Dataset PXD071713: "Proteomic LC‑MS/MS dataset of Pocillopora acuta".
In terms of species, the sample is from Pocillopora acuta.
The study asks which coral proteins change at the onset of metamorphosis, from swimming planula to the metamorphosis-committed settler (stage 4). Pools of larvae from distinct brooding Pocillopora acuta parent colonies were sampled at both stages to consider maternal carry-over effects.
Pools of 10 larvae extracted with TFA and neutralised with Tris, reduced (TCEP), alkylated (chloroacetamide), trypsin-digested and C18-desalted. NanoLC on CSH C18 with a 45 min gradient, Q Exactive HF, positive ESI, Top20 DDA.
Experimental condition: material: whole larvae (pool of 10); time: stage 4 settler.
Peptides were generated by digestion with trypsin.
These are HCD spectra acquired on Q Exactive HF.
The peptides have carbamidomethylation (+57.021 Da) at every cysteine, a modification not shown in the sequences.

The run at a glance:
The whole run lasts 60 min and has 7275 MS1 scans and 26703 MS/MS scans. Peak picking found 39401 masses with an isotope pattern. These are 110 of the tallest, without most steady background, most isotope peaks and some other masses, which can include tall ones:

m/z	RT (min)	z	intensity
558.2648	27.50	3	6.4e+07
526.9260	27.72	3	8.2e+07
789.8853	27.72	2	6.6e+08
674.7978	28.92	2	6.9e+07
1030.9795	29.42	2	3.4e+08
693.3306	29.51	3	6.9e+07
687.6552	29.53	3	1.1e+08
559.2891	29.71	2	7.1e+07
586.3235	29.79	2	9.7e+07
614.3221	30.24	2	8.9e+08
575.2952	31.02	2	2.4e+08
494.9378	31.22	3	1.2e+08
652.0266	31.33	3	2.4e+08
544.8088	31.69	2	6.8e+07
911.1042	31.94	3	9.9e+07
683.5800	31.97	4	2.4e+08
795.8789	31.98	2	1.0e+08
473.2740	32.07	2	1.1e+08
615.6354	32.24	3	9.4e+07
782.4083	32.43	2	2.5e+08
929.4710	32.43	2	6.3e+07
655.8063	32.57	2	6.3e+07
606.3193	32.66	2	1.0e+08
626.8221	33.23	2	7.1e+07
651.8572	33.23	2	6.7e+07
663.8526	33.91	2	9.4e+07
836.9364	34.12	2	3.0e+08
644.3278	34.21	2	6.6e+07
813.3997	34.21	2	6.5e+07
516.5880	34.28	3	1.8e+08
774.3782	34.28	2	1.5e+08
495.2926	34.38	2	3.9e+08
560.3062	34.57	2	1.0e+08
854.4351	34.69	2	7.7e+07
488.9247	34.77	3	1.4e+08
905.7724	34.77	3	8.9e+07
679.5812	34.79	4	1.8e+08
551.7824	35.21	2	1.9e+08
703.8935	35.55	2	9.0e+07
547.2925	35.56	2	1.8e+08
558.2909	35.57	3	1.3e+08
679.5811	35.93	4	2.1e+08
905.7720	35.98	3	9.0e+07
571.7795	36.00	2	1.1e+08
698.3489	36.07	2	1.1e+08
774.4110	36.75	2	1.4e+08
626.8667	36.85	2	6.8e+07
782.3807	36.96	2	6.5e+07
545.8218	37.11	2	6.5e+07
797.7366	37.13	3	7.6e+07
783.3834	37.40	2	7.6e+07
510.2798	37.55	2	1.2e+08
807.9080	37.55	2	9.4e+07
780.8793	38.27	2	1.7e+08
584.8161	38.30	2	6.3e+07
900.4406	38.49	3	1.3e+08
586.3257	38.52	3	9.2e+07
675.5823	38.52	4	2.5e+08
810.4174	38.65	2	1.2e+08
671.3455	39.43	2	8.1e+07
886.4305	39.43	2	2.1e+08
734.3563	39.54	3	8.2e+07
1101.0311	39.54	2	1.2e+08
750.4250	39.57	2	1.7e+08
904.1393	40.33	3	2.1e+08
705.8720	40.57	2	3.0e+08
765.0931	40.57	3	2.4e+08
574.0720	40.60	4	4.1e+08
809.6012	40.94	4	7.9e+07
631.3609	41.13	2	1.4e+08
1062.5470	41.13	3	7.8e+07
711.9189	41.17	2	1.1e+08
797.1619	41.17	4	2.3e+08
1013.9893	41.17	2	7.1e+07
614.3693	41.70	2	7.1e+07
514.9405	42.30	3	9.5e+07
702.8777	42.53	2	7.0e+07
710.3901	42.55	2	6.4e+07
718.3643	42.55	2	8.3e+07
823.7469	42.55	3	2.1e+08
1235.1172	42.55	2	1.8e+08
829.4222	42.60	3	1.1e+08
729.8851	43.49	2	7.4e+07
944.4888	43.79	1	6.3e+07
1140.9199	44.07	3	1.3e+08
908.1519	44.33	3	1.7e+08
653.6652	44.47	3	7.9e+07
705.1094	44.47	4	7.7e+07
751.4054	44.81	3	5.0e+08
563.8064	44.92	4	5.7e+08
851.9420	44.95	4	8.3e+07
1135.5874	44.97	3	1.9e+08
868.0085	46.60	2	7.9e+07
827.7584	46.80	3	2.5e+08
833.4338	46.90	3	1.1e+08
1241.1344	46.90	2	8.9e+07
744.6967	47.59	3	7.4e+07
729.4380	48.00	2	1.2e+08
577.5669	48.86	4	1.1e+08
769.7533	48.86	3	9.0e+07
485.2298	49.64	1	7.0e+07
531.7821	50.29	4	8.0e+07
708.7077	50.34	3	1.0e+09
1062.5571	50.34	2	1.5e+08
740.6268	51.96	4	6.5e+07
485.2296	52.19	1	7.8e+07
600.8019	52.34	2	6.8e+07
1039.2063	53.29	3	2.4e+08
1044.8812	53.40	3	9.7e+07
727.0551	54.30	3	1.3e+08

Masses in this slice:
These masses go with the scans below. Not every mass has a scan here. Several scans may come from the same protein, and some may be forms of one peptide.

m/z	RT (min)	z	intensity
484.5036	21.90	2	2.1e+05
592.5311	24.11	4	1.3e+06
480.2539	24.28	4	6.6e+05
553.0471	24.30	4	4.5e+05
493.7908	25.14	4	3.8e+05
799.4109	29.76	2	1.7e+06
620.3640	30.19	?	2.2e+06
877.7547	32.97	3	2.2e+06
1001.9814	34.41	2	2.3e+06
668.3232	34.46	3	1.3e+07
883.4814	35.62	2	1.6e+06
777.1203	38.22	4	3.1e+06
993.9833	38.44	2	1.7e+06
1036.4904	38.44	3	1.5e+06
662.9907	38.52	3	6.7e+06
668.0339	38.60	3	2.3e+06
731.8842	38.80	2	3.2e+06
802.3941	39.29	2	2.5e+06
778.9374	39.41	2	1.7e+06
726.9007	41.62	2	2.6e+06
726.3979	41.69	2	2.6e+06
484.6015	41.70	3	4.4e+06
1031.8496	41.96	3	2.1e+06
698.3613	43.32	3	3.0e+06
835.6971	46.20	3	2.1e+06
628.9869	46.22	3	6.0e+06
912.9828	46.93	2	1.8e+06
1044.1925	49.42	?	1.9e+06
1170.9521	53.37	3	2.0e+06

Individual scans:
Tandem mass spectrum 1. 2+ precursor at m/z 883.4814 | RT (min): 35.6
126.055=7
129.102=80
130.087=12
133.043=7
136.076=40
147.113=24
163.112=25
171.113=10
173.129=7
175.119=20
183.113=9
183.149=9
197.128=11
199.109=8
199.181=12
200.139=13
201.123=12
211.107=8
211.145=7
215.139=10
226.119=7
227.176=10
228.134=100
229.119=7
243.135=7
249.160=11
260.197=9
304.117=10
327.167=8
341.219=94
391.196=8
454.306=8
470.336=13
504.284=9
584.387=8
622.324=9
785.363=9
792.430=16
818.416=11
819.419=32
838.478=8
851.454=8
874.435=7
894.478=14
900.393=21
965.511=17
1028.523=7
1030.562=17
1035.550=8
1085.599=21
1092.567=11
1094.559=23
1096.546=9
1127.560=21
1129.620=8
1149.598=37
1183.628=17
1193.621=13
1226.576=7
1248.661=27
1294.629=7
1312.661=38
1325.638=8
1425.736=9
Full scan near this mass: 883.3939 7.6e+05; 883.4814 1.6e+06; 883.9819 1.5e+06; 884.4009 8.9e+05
Explained peaks:
ion	m/z
y1	147.11
y6	622.32
y8	792.43
y11	1035.55
y12	1092.57
y13	1149.60
y14	1312.66
y15	1425.74
b2	228.13
b3	341.22
b4	454.31
y1-H2O	129.10
y1-NH3	130.09
y2-NH3	201.12
y13-CH4SO	1085.60
y14-CH4SO	1248.66
b2-NH3	211.11
a2	200.14
int GL	171.11
int LI-CO	199.18
int LI	227.18
int IYGG	391.20
int NLIY	504.28
imm. Y	136.08
Proposed peptides:
1. INLIYGGGSVGLM(ox)GTVAK [0.99]
From: Cytokinin riboside 5'-monophosphate phosphoribohydrolase (pdam_00000534, A0A3M6TY29, Pocillopora damicornis)
Probably co-isolated: VKPGISDLSDDPTQVEAYM(ox)NPLLK, 3+, precursor 882.79. Ions: y2 260.20, y4 470.34, y7 894.48, y8 965.51, y9 1094.56, b11 1127.56, y10 1193.62

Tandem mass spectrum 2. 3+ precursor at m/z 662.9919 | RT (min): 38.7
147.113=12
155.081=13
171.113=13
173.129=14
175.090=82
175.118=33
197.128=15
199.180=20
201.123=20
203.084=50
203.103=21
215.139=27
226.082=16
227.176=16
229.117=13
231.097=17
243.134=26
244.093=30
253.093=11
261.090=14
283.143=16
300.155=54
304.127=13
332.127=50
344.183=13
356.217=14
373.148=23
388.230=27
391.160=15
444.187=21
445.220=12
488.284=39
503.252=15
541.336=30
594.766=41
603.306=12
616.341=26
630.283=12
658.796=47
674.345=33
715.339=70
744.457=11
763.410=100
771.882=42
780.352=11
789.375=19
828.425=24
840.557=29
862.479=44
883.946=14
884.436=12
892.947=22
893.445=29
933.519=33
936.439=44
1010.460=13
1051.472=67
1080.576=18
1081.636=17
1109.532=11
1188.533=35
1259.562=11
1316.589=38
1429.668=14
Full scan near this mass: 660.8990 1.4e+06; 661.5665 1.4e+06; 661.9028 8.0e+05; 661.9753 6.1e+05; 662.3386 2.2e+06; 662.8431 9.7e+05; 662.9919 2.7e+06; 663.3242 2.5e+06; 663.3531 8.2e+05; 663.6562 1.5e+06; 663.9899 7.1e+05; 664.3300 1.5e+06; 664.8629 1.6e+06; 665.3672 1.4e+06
Explained peaks:
ion	m/z
y1	175.12
y4	488.28
y5	603.31
y6	674.35
y7	789.38
y8	936.44
y9	1051.47
y10	1188.53
y10++	594.77
y11	1259.56
y11++	630.28
y12	1316.59
y12++	658.80
y13	1429.67
y13++	715.34
y14++	771.88
y15++	828.43
y16++	892.95
b2	203.08
b3	332.13
y16-H2O++	883.95
y16-NH3++	884.44
a2	175.09
a3	304.13
int LG	171.11
int II-CO	199.18
int DL-CO	201.12
int EI-CO	215.14
int II	227.18
int DL	229.12
int EI	243.13
int HD	253.09
int ME	261.09
int ADL	300.16
int EII	356.22
y16++ isotope	893.45
Proposed peptides:
1. AMEIILGAHDFDADLAER [0.99]
From: Enoyl-CoA hydratase (pdam_00019695, A0A3M6UXN0, Pocillopora damicornis)

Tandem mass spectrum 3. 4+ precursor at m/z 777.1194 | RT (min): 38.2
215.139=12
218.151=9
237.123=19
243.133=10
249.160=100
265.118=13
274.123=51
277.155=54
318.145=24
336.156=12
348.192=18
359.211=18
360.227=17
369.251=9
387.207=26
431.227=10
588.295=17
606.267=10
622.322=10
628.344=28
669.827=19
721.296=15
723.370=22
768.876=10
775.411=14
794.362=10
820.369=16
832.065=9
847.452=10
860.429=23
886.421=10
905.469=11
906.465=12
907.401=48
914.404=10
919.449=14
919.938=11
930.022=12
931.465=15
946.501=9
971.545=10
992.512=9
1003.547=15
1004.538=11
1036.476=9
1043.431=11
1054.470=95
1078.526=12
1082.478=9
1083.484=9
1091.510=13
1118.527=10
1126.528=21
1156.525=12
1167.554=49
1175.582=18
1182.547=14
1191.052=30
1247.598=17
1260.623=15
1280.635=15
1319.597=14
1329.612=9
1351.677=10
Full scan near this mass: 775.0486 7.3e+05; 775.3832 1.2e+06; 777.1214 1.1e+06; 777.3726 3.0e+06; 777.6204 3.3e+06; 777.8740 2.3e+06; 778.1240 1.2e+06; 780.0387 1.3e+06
Explained peaks:
ion	m/z
y2	218.15
y4	360.23
y6	622.32
y7	723.37
y8	860.43
y9	931.47
y10	1078.53
y11	1175.58
y11++	588.30
y12++	669.83
y16++	919.45
y20++	1126.53
y21++	1191.05
y21+++	794.36
y22++	1247.60
y22+++	832.07
y23+++	886.42
b2	277.16
b3	348.19
y19-NH3++	1082.48
y21-NH3++	1182.55
b4-H2O	431.23
a2	249.16
int YAT-H2O	318.15
int YAT	336.16
Proposed peptides:
1. LYATYLEANNDIRDDYPFAHTFDAAAK [0.99]
From: Protein disulfide-isomerase (PMEA_00012854, A0AAU9WW04, Pocillopora meandrina)
Probably co-isolated: MAALLFSVDEENSK, 2+, precursor 777.38. Ions: b3 274.12, b4 387.21, y7 820.37, y8 907.40, y9 1054.47, y10 1167.55, y11 1280.64, y12 1351.68

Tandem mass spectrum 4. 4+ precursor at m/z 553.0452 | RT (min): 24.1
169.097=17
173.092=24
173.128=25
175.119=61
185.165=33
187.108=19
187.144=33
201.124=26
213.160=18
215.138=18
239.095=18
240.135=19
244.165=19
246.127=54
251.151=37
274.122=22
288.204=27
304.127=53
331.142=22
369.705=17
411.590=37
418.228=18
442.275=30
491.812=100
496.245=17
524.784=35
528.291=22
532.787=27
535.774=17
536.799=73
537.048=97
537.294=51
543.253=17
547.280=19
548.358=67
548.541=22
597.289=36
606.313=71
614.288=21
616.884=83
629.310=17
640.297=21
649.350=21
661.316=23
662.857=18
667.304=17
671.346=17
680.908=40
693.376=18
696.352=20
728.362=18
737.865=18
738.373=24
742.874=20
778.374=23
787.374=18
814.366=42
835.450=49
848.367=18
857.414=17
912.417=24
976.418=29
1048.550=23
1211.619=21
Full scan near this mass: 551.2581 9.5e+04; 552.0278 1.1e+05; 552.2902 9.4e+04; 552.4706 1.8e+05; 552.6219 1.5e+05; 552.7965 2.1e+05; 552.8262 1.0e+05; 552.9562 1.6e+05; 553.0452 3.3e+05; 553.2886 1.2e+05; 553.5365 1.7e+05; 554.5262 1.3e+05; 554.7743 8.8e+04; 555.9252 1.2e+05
Explained peaks:
ion	m/z
y1	175.12
y8++	442.28
y9++	491.81
y10++	548.36
y11++	616.88
y11+++	411.59
y12++	680.91
b8	848.37
b9	976.42
b9-CH4SO	912.42
parent-CH4SO++++	536.80
parent-NH3++++	548.54
parent-CH4SO++++ isotope	537.05
Proposed peptides:
1. GREGEM(ox)TAQHIVLATGLRPR with an M+1 precursor [0.80]
From: thioredoxin-disulfide reductase (NADPH) (PMEA_00027237, A0AAU9XQR0, Pocillopora meandrina), if the peptide is right

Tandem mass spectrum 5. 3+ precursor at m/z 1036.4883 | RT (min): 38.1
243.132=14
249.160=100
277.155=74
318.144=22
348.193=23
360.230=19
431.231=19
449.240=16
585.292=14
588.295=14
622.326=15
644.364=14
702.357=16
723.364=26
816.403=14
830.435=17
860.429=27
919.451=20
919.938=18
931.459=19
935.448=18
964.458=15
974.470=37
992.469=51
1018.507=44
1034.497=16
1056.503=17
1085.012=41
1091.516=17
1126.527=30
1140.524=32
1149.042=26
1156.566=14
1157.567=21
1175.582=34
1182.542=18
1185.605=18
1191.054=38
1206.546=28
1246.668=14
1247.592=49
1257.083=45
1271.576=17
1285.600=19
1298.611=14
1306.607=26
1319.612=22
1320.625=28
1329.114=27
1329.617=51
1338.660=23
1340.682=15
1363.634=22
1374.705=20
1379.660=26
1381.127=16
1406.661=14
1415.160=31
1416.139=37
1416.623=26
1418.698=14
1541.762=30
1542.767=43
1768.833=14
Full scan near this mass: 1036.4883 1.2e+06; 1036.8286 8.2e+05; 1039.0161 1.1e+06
Explained peaks:
ion	m/z
y4	360.23
y6	622.33
y7	723.36
y8	860.43
y9	931.46
y11	1175.58
y11++	588.30
y12	1338.66
y16++	919.45
y20++	1126.53
y21++	1191.05
y22++	1247.59
y23++	1329.11
y24++	1379.66
y25++	1415.16
b2	277.16
b3	348.19
b4	449.24
y11-H2O	1157.57
y12-H2O	1320.63
y21-NH3++	1182.54
y25-NH3++	1406.66
b4-H2O	431.23
b12-H2O	1363.63
a2	249.16
int LE	243.13
y23++ isotope	1329.62
Proposed peptides:
1. LYATYLEANNDIRDDYPFAHTFDAAAK with an M+2 precursor [0.99]
From: Protein disulfide-isomerase (PMEA_00012854, A0AAU9WW04, Pocillopora meandrina)

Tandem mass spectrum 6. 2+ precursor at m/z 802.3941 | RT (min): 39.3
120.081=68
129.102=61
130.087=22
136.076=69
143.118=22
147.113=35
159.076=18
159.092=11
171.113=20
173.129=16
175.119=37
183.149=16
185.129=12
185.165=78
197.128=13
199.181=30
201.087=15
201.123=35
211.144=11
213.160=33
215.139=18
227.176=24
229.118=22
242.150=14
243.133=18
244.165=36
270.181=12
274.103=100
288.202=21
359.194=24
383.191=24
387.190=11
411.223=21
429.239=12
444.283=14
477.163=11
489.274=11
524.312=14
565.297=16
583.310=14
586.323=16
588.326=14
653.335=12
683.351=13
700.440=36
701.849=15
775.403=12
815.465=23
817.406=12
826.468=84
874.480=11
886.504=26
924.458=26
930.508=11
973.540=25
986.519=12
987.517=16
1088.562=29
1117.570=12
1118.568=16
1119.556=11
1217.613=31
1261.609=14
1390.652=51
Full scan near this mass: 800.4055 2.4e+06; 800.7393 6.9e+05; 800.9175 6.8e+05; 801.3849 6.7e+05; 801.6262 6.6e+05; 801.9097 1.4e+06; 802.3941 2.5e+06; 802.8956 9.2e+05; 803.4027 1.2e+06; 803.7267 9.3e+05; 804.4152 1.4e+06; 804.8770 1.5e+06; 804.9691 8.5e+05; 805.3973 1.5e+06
Explained peaks:
ion	m/z
y1	147.11
y2	244.17
y4	444.28
y8	826.47
y9	973.54
y10	1088.56
y11	1217.61
b2	159.08
b3	274.10
b4	387.19
y1-H2O	129.10
y1-NH3	130.09
a4	359.19
int PGLD	383.19
int PGLDSL	583.31
imm. F	120.08
Proposed peptides:
1. TGDIEDFPGLDSLPK [0.99]
From: Rieske domain-containing protein (pdam_00022456, A0A3M6TGD0, Pocillopora damicornis)

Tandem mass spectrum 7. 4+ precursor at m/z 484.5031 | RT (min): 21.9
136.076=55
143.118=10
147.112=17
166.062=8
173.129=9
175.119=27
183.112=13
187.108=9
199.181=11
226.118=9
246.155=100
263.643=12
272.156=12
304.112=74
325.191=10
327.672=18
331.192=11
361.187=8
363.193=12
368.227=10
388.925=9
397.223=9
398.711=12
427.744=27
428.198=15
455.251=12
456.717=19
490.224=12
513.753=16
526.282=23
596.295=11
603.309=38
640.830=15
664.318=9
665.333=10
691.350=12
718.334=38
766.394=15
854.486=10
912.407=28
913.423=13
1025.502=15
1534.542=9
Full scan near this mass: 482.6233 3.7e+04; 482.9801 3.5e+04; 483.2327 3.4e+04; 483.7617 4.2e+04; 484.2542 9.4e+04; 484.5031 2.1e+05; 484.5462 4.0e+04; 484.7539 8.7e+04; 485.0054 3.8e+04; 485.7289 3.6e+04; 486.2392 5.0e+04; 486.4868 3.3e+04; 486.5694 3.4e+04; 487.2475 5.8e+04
Explained peaks:
ion	m/z
y1	175.12
y2	246.16
y3	361.19
y4	490.22
y5	603.31
y6	718.33
y7++	428.20
y8	912.41
y8++	456.72
y9	1025.50
y12++	640.83
b4	526.28
b4++	263.64
b5++	327.67
b6++	363.19
b7++	398.71
b8++	455.25
Proposed peptides:
1. KLM(ox)HQAAILGHDLEDAR with an M+1 precursor [0.98]
From: thioredoxin-disulfide reductase (NADPH) (PMEA_00027237, A0AAU9XQR0, Pocillopora meandrina)

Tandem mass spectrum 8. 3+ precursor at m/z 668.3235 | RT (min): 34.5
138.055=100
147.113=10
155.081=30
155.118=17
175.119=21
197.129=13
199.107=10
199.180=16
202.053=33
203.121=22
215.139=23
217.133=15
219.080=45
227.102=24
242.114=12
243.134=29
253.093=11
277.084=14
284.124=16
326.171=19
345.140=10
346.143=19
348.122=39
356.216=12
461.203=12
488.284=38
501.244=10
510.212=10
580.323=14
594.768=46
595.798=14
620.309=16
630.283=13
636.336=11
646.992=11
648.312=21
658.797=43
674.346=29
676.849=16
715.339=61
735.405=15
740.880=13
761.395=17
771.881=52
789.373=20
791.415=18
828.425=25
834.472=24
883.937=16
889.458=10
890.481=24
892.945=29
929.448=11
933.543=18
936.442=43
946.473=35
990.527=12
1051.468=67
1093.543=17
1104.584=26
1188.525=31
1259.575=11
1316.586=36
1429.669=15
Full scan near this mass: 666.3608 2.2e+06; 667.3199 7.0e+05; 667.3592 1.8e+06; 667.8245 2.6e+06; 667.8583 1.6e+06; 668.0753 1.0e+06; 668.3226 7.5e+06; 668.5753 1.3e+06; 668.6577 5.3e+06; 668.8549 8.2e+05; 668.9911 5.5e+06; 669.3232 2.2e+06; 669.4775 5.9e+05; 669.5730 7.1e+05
Compared with scan 2, the neutral mass is about 15.99 Da heavier. Shared peaks include scan 2's y11++, y12, y12++, y13, y13++, y14++, y15++ and y16++. Moved by the same mass: that scan's b2 to 219.08, b3 to 348.12.
Explained peaks:
ion	m/z
y1	175.12
y4	488.28
y6	674.35
y7	789.37
y8	936.44
y9	1051.47
y10	1188.53
y10++	594.77
y11	1259.58
y11++	630.28
y12	1316.59
y12++	658.80
y13	1429.67
y13++	715.34
y14++	771.88
y15++	828.43
y16++	892.95
b2	219.08
b3	348.12
b4	461.20
y16-H2O++	883.94
b2-CH4SO	155.08
b3-CH4SO	284.12
parent-CH4SO+++	646.99
int EI-CO	215.14
int EI	243.13
int HD	253.09
int M(ox)E	277.08
int EII	356.22
Proposed peptides:
1. AM(ox)EIILGAHDFDADLAER [0.99]
From: Enoyl-CoA hydratase (pdam_00019695, A0A3M6UXN0, Pocillopora damicornis)

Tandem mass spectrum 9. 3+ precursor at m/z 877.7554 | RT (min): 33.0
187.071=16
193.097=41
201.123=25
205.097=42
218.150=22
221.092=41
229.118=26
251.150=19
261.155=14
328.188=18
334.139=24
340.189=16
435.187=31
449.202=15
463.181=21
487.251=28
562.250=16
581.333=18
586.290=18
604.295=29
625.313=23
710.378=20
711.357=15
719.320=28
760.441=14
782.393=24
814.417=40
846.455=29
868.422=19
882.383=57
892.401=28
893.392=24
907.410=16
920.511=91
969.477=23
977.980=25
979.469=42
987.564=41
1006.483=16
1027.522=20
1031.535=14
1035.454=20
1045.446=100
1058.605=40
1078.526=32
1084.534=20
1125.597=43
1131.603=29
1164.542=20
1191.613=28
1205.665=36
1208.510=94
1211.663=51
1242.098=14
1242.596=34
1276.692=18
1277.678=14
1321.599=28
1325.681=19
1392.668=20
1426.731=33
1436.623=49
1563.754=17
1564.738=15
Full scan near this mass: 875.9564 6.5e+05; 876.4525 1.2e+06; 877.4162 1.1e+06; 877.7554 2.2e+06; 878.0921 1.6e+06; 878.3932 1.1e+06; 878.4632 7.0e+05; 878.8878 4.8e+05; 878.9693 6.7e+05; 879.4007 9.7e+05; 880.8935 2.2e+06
Explained peaks:
ion	m/z
y2	218.15
y5	581.33
y6	710.38
y8	920.51
y11	1325.68
y12	1426.73
y13	1563.75
y13++	782.39
y16++	977.98
y17++	1027.52
y18++	1084.53
y21++	1242.10
b2	205.10
b3	334.14
b4	463.18
b21++	1242.60
y2-NH3	201.12
y9-NH3	1031.54
y16-NH3++	969.48
a4	435.19
int VEV	328.19
int PLE	340.19
int PLEYT	604.30
Proposed peptides:
1. FGEENVEVYHTNYQPLEYTVAK with an M+1 precursor [0.99]
From: thioredoxin-disulfide reductase (NADPH) (PMEA_00027237, A0AAU9XQR0, Pocillopora meandrina)

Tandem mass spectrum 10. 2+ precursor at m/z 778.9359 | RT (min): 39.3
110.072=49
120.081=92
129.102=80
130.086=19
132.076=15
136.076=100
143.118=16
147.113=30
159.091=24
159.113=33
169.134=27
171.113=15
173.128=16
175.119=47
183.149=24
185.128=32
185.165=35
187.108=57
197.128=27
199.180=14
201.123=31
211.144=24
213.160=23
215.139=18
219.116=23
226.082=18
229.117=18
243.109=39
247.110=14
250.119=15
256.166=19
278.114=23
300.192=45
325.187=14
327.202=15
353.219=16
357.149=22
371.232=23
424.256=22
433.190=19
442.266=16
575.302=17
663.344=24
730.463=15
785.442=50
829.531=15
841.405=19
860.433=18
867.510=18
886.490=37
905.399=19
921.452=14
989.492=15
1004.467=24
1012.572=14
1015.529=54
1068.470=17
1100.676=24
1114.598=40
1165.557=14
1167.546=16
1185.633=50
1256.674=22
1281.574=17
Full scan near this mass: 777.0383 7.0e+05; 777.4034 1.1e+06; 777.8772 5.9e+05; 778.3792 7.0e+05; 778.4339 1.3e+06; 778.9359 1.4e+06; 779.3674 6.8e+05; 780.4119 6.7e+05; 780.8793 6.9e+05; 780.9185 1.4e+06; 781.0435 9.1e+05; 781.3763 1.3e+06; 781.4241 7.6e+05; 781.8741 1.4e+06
Explained peaks:
ion	m/z
y1	147.11
y5	575.30
y7	785.44
y8	886.49
y9	1015.53
y10	1114.60
y11	1185.63
y12	1256.67
b2	187.11
b3	300.19
b4	371.23
b5	442.27
y1-H2O	129.10
y1-NH3	130.09
b4-H2O	353.22
b5-H2O	424.26
a2	159.11
int LAA	256.17
Proposed peptides:
1. SVLAAVETPIEEGLK with an M+1 precursor [0.99]
From: Enoyl-CoA hydratase (pdam_00019695, A0A3M6UXN0, Pocillopora damicornis)

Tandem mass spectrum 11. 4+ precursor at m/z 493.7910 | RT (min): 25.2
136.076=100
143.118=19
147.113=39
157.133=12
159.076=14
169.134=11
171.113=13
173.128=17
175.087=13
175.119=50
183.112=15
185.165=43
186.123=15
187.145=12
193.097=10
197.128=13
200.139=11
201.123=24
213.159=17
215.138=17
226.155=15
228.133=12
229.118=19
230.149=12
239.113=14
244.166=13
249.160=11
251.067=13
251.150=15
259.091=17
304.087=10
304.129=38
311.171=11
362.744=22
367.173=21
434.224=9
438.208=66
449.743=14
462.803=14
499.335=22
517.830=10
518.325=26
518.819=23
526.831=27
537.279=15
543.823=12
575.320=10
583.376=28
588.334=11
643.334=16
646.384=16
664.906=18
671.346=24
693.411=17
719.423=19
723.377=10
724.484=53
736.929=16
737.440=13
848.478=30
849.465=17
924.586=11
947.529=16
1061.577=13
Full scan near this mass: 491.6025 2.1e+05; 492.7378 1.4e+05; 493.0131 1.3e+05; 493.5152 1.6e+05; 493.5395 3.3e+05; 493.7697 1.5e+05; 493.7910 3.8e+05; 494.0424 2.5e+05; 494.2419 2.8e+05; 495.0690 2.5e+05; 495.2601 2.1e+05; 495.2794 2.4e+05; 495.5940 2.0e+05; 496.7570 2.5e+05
Explained peaks:
ion	m/z
y1	175.12
y4	499.34
y6	724.48
y6++	362.74
y8++	462.80
y9++	526.83
y10++	583.38
y11++	664.91
y12++	693.41
y13++	736.93
b2	213.16
b7	643.33
y9-H2O++	517.83
a2	185.17
imm. Y	136.08
Proposed peptides:
1. IVGTQSGYIQSLPKPVKR with an M+1 precursor [0.99]
From: Nucleosome assembly protein 1-like 1 (pdam_00012078, A0A3M6V1A6, Pocillopora damicornis)

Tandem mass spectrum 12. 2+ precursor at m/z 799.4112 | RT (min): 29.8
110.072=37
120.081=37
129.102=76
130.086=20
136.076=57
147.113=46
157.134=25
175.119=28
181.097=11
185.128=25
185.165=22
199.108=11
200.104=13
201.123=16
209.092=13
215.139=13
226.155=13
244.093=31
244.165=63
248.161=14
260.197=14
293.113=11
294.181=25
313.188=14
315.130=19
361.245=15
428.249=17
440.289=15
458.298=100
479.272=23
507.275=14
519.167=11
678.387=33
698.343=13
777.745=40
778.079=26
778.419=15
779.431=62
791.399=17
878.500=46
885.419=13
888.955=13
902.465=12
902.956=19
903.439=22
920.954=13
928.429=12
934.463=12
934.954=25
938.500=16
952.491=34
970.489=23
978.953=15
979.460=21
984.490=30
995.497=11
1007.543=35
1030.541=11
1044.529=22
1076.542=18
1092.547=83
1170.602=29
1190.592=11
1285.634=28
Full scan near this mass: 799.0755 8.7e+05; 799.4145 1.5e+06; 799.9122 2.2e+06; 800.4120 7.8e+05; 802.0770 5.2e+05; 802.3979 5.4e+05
Explained peaks:
ion	m/z
y1	147.11
y2	260.20
y3	361.25
y4	458.30
y6	678.39
y7	779.43
y8	878.50
y9	1007.54
y10	1170.60
y11	1285.63
b2	185.13
b3	313.19
y1-H2O	129.10
y1-NH3	130.09
y4-H2O	440.29
y12-H2O++	698.34
a2	157.13
int AQD	315.13
imm. Y	136.08
Proposed peptides:
1. LAQDYEVTGYPTLK [0.99]
From: Protein disulfide-isomerase (PMEA_00012854, A0AAU9WW04, Pocillopora meandrina)

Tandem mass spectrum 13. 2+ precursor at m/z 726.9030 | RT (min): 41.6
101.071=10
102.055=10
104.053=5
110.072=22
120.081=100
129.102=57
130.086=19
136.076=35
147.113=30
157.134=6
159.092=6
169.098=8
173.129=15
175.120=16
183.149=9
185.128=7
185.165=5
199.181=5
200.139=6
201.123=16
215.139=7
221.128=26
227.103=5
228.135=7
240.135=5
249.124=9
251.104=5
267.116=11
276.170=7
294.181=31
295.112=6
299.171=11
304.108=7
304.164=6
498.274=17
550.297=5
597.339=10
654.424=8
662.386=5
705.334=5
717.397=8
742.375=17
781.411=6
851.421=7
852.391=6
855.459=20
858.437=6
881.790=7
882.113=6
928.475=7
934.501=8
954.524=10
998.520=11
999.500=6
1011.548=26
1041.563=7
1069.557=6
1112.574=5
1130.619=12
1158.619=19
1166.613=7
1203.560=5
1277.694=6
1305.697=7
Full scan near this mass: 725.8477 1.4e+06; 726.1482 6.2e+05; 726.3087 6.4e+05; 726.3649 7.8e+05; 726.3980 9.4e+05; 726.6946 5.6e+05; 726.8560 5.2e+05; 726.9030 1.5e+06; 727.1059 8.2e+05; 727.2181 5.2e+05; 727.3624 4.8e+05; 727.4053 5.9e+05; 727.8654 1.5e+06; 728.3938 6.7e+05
Explained peaks:
ion	m/z
y1	147.11
y2	294.18
y4	498.27
y5	597.34
b6	742.38
b7	855.46
b8	954.52
b9	1011.55
b10	1158.62
b11	1305.70
y1-H2O	129.10
y1-NH3	130.09
y2-H2O	276.17
a1	102.06
a10	1130.62
a11	1277.69
parent-H2O++	717.40
int VGF	304.16
imm. F	120.08
Proposed peptides:
1. ERDELVIVGFFK with an M+1 precursor [0.99]
From: Protein disulfide-isomerase (PMEA_00012854, A0AAU9WW04, Pocillopora meandrina)

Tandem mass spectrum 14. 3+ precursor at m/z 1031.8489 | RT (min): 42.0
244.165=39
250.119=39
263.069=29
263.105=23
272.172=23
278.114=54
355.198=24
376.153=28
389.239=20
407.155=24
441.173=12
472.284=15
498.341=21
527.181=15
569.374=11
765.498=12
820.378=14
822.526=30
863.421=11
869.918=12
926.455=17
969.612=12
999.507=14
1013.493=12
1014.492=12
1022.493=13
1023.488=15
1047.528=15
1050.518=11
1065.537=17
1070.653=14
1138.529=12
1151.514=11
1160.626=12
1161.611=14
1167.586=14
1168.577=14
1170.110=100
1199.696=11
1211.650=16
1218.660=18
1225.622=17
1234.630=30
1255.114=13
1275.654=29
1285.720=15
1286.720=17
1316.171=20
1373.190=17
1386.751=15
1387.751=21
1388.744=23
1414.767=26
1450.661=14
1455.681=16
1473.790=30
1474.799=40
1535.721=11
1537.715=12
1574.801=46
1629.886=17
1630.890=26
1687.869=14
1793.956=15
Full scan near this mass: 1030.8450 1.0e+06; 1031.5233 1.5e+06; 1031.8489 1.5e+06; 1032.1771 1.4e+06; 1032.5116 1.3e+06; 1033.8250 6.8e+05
Explained peaks:
ion	m/z
y3	389.24
y20++	1170.11
y21++	1234.63
y22++	1316.17
y23++	1373.19
y17-NH3++	999.51
y20-NH3++	1161.61
y21-H2O++	1225.62
Proposed peptides:
1. ALYNYEPINEDELRLEEGDEVLVLEK with an M+1 precursor [0.60]
From: SH3 domain-containing protein (pdam_00002603, A0A3M6U387, Pocillopora damicornis), if the peptide is right

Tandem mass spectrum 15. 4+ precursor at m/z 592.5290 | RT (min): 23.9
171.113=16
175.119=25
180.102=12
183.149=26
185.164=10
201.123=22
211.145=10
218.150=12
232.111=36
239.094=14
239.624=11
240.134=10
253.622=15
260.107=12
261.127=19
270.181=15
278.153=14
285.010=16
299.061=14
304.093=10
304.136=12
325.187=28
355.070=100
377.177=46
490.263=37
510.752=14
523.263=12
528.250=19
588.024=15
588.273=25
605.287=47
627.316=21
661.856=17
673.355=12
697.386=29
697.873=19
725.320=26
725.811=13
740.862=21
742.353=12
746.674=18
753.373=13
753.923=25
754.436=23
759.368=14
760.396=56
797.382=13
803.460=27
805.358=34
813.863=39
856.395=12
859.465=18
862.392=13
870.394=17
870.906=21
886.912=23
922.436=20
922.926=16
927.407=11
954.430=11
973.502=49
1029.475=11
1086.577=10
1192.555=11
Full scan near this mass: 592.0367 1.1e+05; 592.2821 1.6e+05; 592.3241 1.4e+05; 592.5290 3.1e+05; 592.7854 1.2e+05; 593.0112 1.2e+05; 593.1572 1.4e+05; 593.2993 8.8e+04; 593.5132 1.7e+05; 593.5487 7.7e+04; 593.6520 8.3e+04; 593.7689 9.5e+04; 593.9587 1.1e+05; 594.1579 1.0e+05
Explained peaks:
ion	m/z
y2	278.15
y4	528.25
y5	627.32
y13++	740.86
y15++	886.91
y16++	922.44
y20+++	746.67
b5	523.26
b15++	813.86
b16++	870.39
y2-NH3	261.13
b5-NH3++	253.62
b15-NH3++	805.36
parent-NH3++++	588.02
int GIV	270.18
parent-NH3++++ isotope	588.27
Proposed peptides:
1. KGEAHAYEGPRDEEGIVSYMK with an M+1 precursor [0.90]
From: Protein disulfide-isomerase (PMEA_00012854, A0AAU9WW04, Pocillopora meandrina)

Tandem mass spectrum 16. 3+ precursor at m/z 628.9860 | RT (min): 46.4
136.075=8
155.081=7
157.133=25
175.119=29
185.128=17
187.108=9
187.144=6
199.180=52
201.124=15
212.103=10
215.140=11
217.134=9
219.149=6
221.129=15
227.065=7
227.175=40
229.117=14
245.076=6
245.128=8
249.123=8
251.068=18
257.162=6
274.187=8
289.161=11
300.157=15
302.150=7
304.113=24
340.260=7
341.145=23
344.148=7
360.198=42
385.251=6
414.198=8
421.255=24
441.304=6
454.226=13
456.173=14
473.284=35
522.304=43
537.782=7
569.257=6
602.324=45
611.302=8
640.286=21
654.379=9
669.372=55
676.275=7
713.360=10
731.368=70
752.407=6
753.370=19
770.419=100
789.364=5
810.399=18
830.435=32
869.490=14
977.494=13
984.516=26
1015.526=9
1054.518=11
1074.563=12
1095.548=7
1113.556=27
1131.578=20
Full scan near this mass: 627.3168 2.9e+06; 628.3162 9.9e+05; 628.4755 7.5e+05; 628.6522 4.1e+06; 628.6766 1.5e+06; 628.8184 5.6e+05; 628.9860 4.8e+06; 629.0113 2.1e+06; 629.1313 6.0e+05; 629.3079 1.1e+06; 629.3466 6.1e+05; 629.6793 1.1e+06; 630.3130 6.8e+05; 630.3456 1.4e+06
Explained peaks:
ion	m/z
y1	175.12
y2	289.16
y3	360.20
y4	473.28
y5	602.32
y6	731.37
y7	830.44
y8	977.49
y9	1074.56
y9++	537.78
y10	1131.58
b2	185.13
b3	300.16
b6	640.29
b7	753.37
b8	810.40
b10	1054.52
y6-H2O	713.36
a2	157.13
int GP	155.08
int LD-CO	201.12
int PN	212.10
int PF-CO	217.13
int LD	229.12
int PF	245.13
int GPF	302.15
int PNE	341.15
int NEIG	414.20
int PNEI	454.23
int DPNE	456.17
Proposed peptides:
1. ALDPNEIGPFVEELANR with an M+1 precursor [0.90]
From: Enoyl-CoA hydratase (pdam_00019695, A0A3M6UXN0, Pocillopora damicornis)

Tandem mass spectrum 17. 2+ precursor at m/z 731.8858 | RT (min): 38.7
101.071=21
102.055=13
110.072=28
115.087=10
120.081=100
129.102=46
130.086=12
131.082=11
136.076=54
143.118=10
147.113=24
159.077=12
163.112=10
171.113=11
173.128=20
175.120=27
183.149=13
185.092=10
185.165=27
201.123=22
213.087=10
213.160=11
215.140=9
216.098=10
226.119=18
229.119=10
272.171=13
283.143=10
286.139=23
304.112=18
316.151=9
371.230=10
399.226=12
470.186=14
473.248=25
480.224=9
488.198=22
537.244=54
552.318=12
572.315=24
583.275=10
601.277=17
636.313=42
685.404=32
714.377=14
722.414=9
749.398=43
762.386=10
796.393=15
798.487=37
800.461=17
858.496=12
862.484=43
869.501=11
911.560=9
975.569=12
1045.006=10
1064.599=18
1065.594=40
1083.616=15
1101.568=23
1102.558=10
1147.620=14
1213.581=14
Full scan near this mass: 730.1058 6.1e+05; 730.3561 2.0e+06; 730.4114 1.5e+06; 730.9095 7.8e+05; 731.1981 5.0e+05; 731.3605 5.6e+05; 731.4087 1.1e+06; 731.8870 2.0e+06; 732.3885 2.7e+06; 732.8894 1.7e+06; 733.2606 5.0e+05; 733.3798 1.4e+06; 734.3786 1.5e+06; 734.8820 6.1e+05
Explained peaks:
ion	m/z
y1	175.12
y4	480.22
y5	537.24
y6	636.31
y7	749.40
y8	862.48
y9	975.57
y11	1147.62
b3	316.15
b5	488.20
b6	601.28
b7	714.38
y5-CH4SO	473.25
y6-CH4SO	572.32
y7-CH4SO	685.40
y8-CH4SO	798.49
y11-CH4SO	1083.62
b5-H2O	470.19
b6-H2O	583.28
int DIG	286.14
int IGDI	399.23
Proposed peptides:
1. SDIGDILLVGGM(ox)TR [0.98]
From: Stress-70 protein, mitochondrial (PMEA_00018908, A0AAU9X7J9, Pocillopora meandrina)

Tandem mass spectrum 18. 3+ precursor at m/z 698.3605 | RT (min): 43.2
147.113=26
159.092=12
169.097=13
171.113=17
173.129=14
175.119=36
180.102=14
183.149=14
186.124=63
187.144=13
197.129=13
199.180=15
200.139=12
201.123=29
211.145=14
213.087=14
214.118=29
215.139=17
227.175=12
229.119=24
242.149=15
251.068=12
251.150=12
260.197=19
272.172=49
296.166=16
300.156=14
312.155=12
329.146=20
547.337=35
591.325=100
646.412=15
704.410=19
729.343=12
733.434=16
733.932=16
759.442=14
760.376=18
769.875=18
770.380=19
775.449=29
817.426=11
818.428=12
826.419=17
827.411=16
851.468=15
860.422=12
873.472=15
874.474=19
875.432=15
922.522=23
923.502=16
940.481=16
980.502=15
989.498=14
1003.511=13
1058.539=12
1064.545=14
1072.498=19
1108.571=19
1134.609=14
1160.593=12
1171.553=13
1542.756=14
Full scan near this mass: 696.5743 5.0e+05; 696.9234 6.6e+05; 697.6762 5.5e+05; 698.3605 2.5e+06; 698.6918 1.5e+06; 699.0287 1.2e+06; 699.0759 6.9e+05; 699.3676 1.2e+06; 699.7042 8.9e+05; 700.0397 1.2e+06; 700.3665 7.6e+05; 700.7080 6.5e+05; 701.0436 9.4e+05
Explained peaks:
ion	m/z
y1	147.11
y2	260.20
y3++	187.14
y7	851.47
y8	980.50
y9	1108.57
y13++	769.88
y14++	826.42
y16++	940.48
b2	214.12
b3	329.15
y14-H2O++	817.43
a2	186.12
int LAD	300.16
y13++ isotope	770.38
Proposed peptides:
1. NVDLLADMIQEHDEPILK [0.95]
From: Nucleosome assembly protein 1-like 1 (pdam_00012078, A0A3M6V1A6, Pocillopora damicornis)
Probably co-isolated: DKLLQDM(ox)PDVFAIPTAFR, 3+, precursor 698.36. Ions: y1 175.12, y5 591.33, y6 704.41, y7 775.45, b7 860.42, b9 1072.50

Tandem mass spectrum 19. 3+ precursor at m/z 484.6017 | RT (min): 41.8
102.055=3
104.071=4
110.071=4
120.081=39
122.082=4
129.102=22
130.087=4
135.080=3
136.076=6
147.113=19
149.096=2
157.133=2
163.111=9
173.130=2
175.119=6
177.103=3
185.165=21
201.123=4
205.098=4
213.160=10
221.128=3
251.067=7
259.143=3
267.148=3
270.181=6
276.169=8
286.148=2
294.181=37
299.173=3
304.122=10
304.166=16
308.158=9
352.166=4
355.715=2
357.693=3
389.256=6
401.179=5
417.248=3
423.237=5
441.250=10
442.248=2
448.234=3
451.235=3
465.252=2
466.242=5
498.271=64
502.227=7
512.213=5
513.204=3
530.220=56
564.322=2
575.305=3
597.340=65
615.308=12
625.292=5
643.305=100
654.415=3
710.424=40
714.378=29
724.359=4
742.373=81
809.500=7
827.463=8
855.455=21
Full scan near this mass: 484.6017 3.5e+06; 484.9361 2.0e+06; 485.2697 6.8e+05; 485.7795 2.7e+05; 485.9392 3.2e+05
Explained peaks:
ion	m/z
y1	147.11
y2	294.18
y3	441.25
y3++	221.13
y4	498.27
y5	597.34
y5++	299.17
y6	710.42
y6++	355.72
b2	286.15
b3	401.18
b4	530.22
b5	643.31
b6	742.37
b7	855.46
y1-H2O	129.10
y1-NH3	130.09
y2-H2O	276.17
y3-H2O	423.24
b4-H2O	512.21
b5-H2O	625.29
b6-H2O	724.36
a1	102.06
a4	502.23
a5	615.31
a6	714.38
a7	827.46
int GF-CO	177.10
int LV-CO	185.17
int GF	205.10
int LV	213.16
int IVG	270.18
int VGF	304.17
int GFF	352.17
int IVGF	417.25
int VGFF	451.24
imm. F	120.08
Proposed peptides:
1. ERDELVIVGFFK [0.99]
From: Protein disulfide-isomerase (PMEA_00012854, A0AAU9WW04, Pocillopora meandrina)

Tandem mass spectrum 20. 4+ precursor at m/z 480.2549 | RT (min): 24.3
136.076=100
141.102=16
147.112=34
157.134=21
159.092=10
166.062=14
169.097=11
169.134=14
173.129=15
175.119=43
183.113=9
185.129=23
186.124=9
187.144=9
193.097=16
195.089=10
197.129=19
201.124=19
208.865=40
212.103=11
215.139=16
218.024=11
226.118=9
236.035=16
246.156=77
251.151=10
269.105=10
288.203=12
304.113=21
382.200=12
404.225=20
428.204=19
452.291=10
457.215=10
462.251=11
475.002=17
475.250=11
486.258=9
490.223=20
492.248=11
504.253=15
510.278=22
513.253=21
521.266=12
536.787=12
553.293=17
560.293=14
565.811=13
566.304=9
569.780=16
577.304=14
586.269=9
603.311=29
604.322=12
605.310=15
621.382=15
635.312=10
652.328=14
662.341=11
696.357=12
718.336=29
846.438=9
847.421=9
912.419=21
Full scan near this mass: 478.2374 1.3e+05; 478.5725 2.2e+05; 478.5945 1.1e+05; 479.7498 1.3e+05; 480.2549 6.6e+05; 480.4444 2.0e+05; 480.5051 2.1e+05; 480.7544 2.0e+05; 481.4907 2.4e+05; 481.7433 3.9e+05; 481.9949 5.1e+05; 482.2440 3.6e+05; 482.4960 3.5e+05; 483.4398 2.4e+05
Explained peaks:
ion	m/z
y1	175.12
y2	246.16
y4	490.22
y5	603.31
y6	718.34
y7++	428.20
y8	912.42
y9++	513.25
y11++	605.31
b4	510.28
y9-H2O++	504.25
y13-NH3++	696.36
b7-NH3++	382.20
Proposed peptides:
1. KLMHQAAILGHDLEDAR [0.99]
From: thioredoxin-disulfide reductase (NADPH) (PMEA_00027237, A0AAU9XQR0, Pocillopora meandrina)

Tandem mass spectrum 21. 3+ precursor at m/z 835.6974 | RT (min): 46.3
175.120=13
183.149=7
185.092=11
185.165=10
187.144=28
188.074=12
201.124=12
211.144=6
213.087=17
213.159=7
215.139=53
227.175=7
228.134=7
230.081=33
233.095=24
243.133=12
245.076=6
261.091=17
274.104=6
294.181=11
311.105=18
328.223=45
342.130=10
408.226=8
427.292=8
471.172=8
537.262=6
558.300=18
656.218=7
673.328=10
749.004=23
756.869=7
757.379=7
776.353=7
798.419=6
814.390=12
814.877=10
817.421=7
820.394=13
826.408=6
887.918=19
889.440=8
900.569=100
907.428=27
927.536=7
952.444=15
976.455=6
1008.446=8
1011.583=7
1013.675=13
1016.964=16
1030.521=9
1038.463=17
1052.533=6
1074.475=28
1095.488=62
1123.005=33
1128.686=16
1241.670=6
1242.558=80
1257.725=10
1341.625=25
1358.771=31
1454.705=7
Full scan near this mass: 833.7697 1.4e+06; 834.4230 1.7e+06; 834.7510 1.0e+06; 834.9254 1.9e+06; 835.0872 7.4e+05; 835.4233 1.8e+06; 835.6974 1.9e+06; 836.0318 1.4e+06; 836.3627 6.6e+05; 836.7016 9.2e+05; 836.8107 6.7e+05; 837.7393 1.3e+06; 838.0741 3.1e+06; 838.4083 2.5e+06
Explained peaks:
ion	m/z
y2	294.18
y3	408.23
y4	537.26
y12++	756.87
y13++	814.39
y14++	887.92
y15++	952.44
y16++	1016.96
y17++	1074.48
y18++	1123.01
y18+++	749.00
b2	261.09
y16-NH3++	1008.45
a2	233.10
Proposed peptides:
1. MEPDEEFDEDSLREFVENFK [0.99]
From: Protein disulfide-isomerase (PMEA_00012854, A0AAU9WW04, Pocillopora meandrina)

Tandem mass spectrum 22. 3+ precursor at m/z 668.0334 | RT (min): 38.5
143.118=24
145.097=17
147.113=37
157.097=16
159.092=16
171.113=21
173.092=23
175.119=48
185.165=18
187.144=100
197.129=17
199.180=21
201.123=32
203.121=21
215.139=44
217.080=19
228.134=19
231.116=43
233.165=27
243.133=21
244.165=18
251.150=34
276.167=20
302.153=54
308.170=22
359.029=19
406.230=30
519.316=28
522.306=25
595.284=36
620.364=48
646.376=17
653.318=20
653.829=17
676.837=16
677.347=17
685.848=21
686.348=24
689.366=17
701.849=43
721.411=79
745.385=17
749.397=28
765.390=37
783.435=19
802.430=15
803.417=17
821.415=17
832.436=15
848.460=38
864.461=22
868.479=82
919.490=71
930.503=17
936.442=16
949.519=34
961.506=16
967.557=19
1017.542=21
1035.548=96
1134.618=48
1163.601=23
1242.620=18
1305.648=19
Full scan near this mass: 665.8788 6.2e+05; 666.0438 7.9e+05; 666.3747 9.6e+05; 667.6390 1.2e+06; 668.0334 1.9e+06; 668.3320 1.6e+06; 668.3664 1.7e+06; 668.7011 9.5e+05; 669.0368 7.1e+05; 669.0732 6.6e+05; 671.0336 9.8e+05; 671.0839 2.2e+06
Explained peaks:
ion	m/z
y1	147.11
y4	406.23
y5	519.32
y6	620.36
y7	721.41
y8	868.48
y9	967.56
b2	215.14
b5	522.31
b10	1035.55
b11	1134.62
b2-H2O	197.13
b10-H2O	1017.54
b18-H2O++	919.49
a2	187.14
a3	244.17
int IG-CO	143.12
int IG	171.11
int TV	201.12
int SE	217.08
int IH	251.15
Proposed peptides:
1. TIGIHPTVSEVFTTLGTTK [0.99]
From: thioredoxin-disulfide reductase (NADPH) (PMEA_00027237, A0AAU9XQR0, Pocillopora meandrina)

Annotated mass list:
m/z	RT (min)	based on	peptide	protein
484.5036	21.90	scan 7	KLM(ox)HQAAILGHDLEDAR with an M+1 precursor	thioredoxin-disulfide reductase (NADPH) (A0AAU9XQR0)
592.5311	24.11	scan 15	KGEAHAYEGPRDEEGIVSYMK with an M+1 precursor	Protein disulfide-isomerase (A0AAU9WW04)
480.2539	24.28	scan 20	KLMHQAAILGHDLEDAR	thioredoxin-disulfide reductase (NADPH) (A0AAU9XQR0)
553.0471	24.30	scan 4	GREGEM(ox)TAQHIVLATGLRPR with an M+1 precursor (uncertain)	thioredoxin-disulfide reductase (NADPH) (A0AAU9XQR0), if the peptide is right
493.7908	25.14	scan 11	IVGTQSGYIQSLPKPVKR with an M+1 precursor	Nucleosome assembly protein 1-like 1 (A0A3M6V1A6)
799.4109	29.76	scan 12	LAQDYEVTGYPTLK	Protein disulfide-isomerase (A0AAU9WW04)
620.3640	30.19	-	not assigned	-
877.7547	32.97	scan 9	FGEENVEVYHTNYQPLEYTVAK with an M+1 precursor	thioredoxin-disulfide reductase (NADPH) (A0AAU9XQR0)
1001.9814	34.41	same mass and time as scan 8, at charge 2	AM(ox)EIILGAHDFDADLAER	Enoyl-CoA hydratase (A0A3M6UXN0)
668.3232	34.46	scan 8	AM(ox)EIILGAHDFDADLAER	Enoyl-CoA hydratase (A0A3M6UXN0)
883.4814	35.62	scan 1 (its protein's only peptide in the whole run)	INLIYGGGSVGLM(ox)GTVAK	Cytokinin riboside 5'-monophosphate phosphoribohydrolase (A0A3M6TY29) (rests on one peptide)
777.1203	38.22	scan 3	LYATYLEANNDIRDDYPFAHTFDAAAK	Protein disulfide-isomerase (A0AAU9WW04)
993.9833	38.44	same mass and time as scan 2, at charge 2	AMEIILGAHDFDADLAER	Enoyl-CoA hydratase (A0A3M6UXN0)
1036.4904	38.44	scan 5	LYATYLEANNDIRDDYPFAHTFDAAAK with an M+2 precursor	Protein disulfide-isomerase (A0AAU9WW04)
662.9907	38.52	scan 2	AMEIILGAHDFDADLAER	Enoyl-CoA hydratase (A0A3M6UXN0)
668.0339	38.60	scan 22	TIGIHPTVSEVFTTLGTTK	thioredoxin-disulfide reductase (NADPH) (A0AAU9XQR0)
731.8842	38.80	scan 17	SDIGDILLVGGM(ox)TR	Stress-70 protein, mitochondrial (A0AAU9X7J9)
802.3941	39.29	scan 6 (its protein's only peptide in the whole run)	TGDIEDFPGLDSLPK	Rieske domain-containing protein (A0A3M6TGD0) (rests on one peptide)
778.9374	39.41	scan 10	SVLAAVETPIEEGLK with an M+1 precursor	Enoyl-CoA hydratase (A0A3M6UXN0)
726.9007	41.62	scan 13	ERDELVIVGFFK with an M+1 precursor	Protein disulfide-isomerase (A0AAU9WW04)
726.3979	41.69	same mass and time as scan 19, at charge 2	ERDELVIVGFFK	Protein disulfide-isomerase (A0AAU9WW04)
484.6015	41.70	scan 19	ERDELVIVGFFK	Protein disulfide-isomerase (A0AAU9WW04)
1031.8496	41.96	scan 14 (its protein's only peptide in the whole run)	ALYNYEPINEDELRLEEGDEVLVLEK with an M+1 precursor (uncertain)	SH3 domain-containing protein (A0A3M6U387), if the peptide is right (rests on one peptide)
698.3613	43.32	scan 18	NVDLLADMIQEHDEPILK	Nucleosome assembly protein 1-like 1 (A0A3M6V1A6)
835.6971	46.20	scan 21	MEPDEEFDEDSLREFVENFK	Protein disulfide-isomerase (A0AAU9WW04)
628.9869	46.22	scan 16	ALDPNEIGPFVEELANR with an M+1 precursor	Enoyl-CoA hydratase (A0A3M6UXN0)
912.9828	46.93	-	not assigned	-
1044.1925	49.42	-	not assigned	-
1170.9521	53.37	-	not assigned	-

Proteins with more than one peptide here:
- Scans 2, 8, 10 and 16: 3 peptides of Enoyl-CoA hydratase (pdam_00019695, A0A3M6UXN0, Pocillopora damicornis). These scans cover residues 163-180, 187-203 and 218-232 of its 280 residues.
- Scans 3, 5, 12, 13, 15, 19 and 21: 5 peptides of Protein disulfide-isomerase (PMEA_00012854, A0AAU9WW04, Pocillopora meandrina). These scans cover residues 151-171, 249-262, 308-319, 325-351 and 493-512 of its 651 residues.
- Scans 7, 9, 20 and 22: 3 peptides of thioredoxin-disulfide reductase (NADPH) (PMEA_00027237, A0AAU9XQR0, Pocillopora meandrina). These scans cover residues 190-206, 516-537 and 590-608 of its 619 residues. Scan 4 may belong here too.
- Scans 11 and 18: 2 peptides of Nucleosome assembly protein 1-like 1 (pdam_00012078, A0A3M6V1A6, Pocillopora damicornis). These scans cover residues 50-67 and 186-203 of its 415 residues.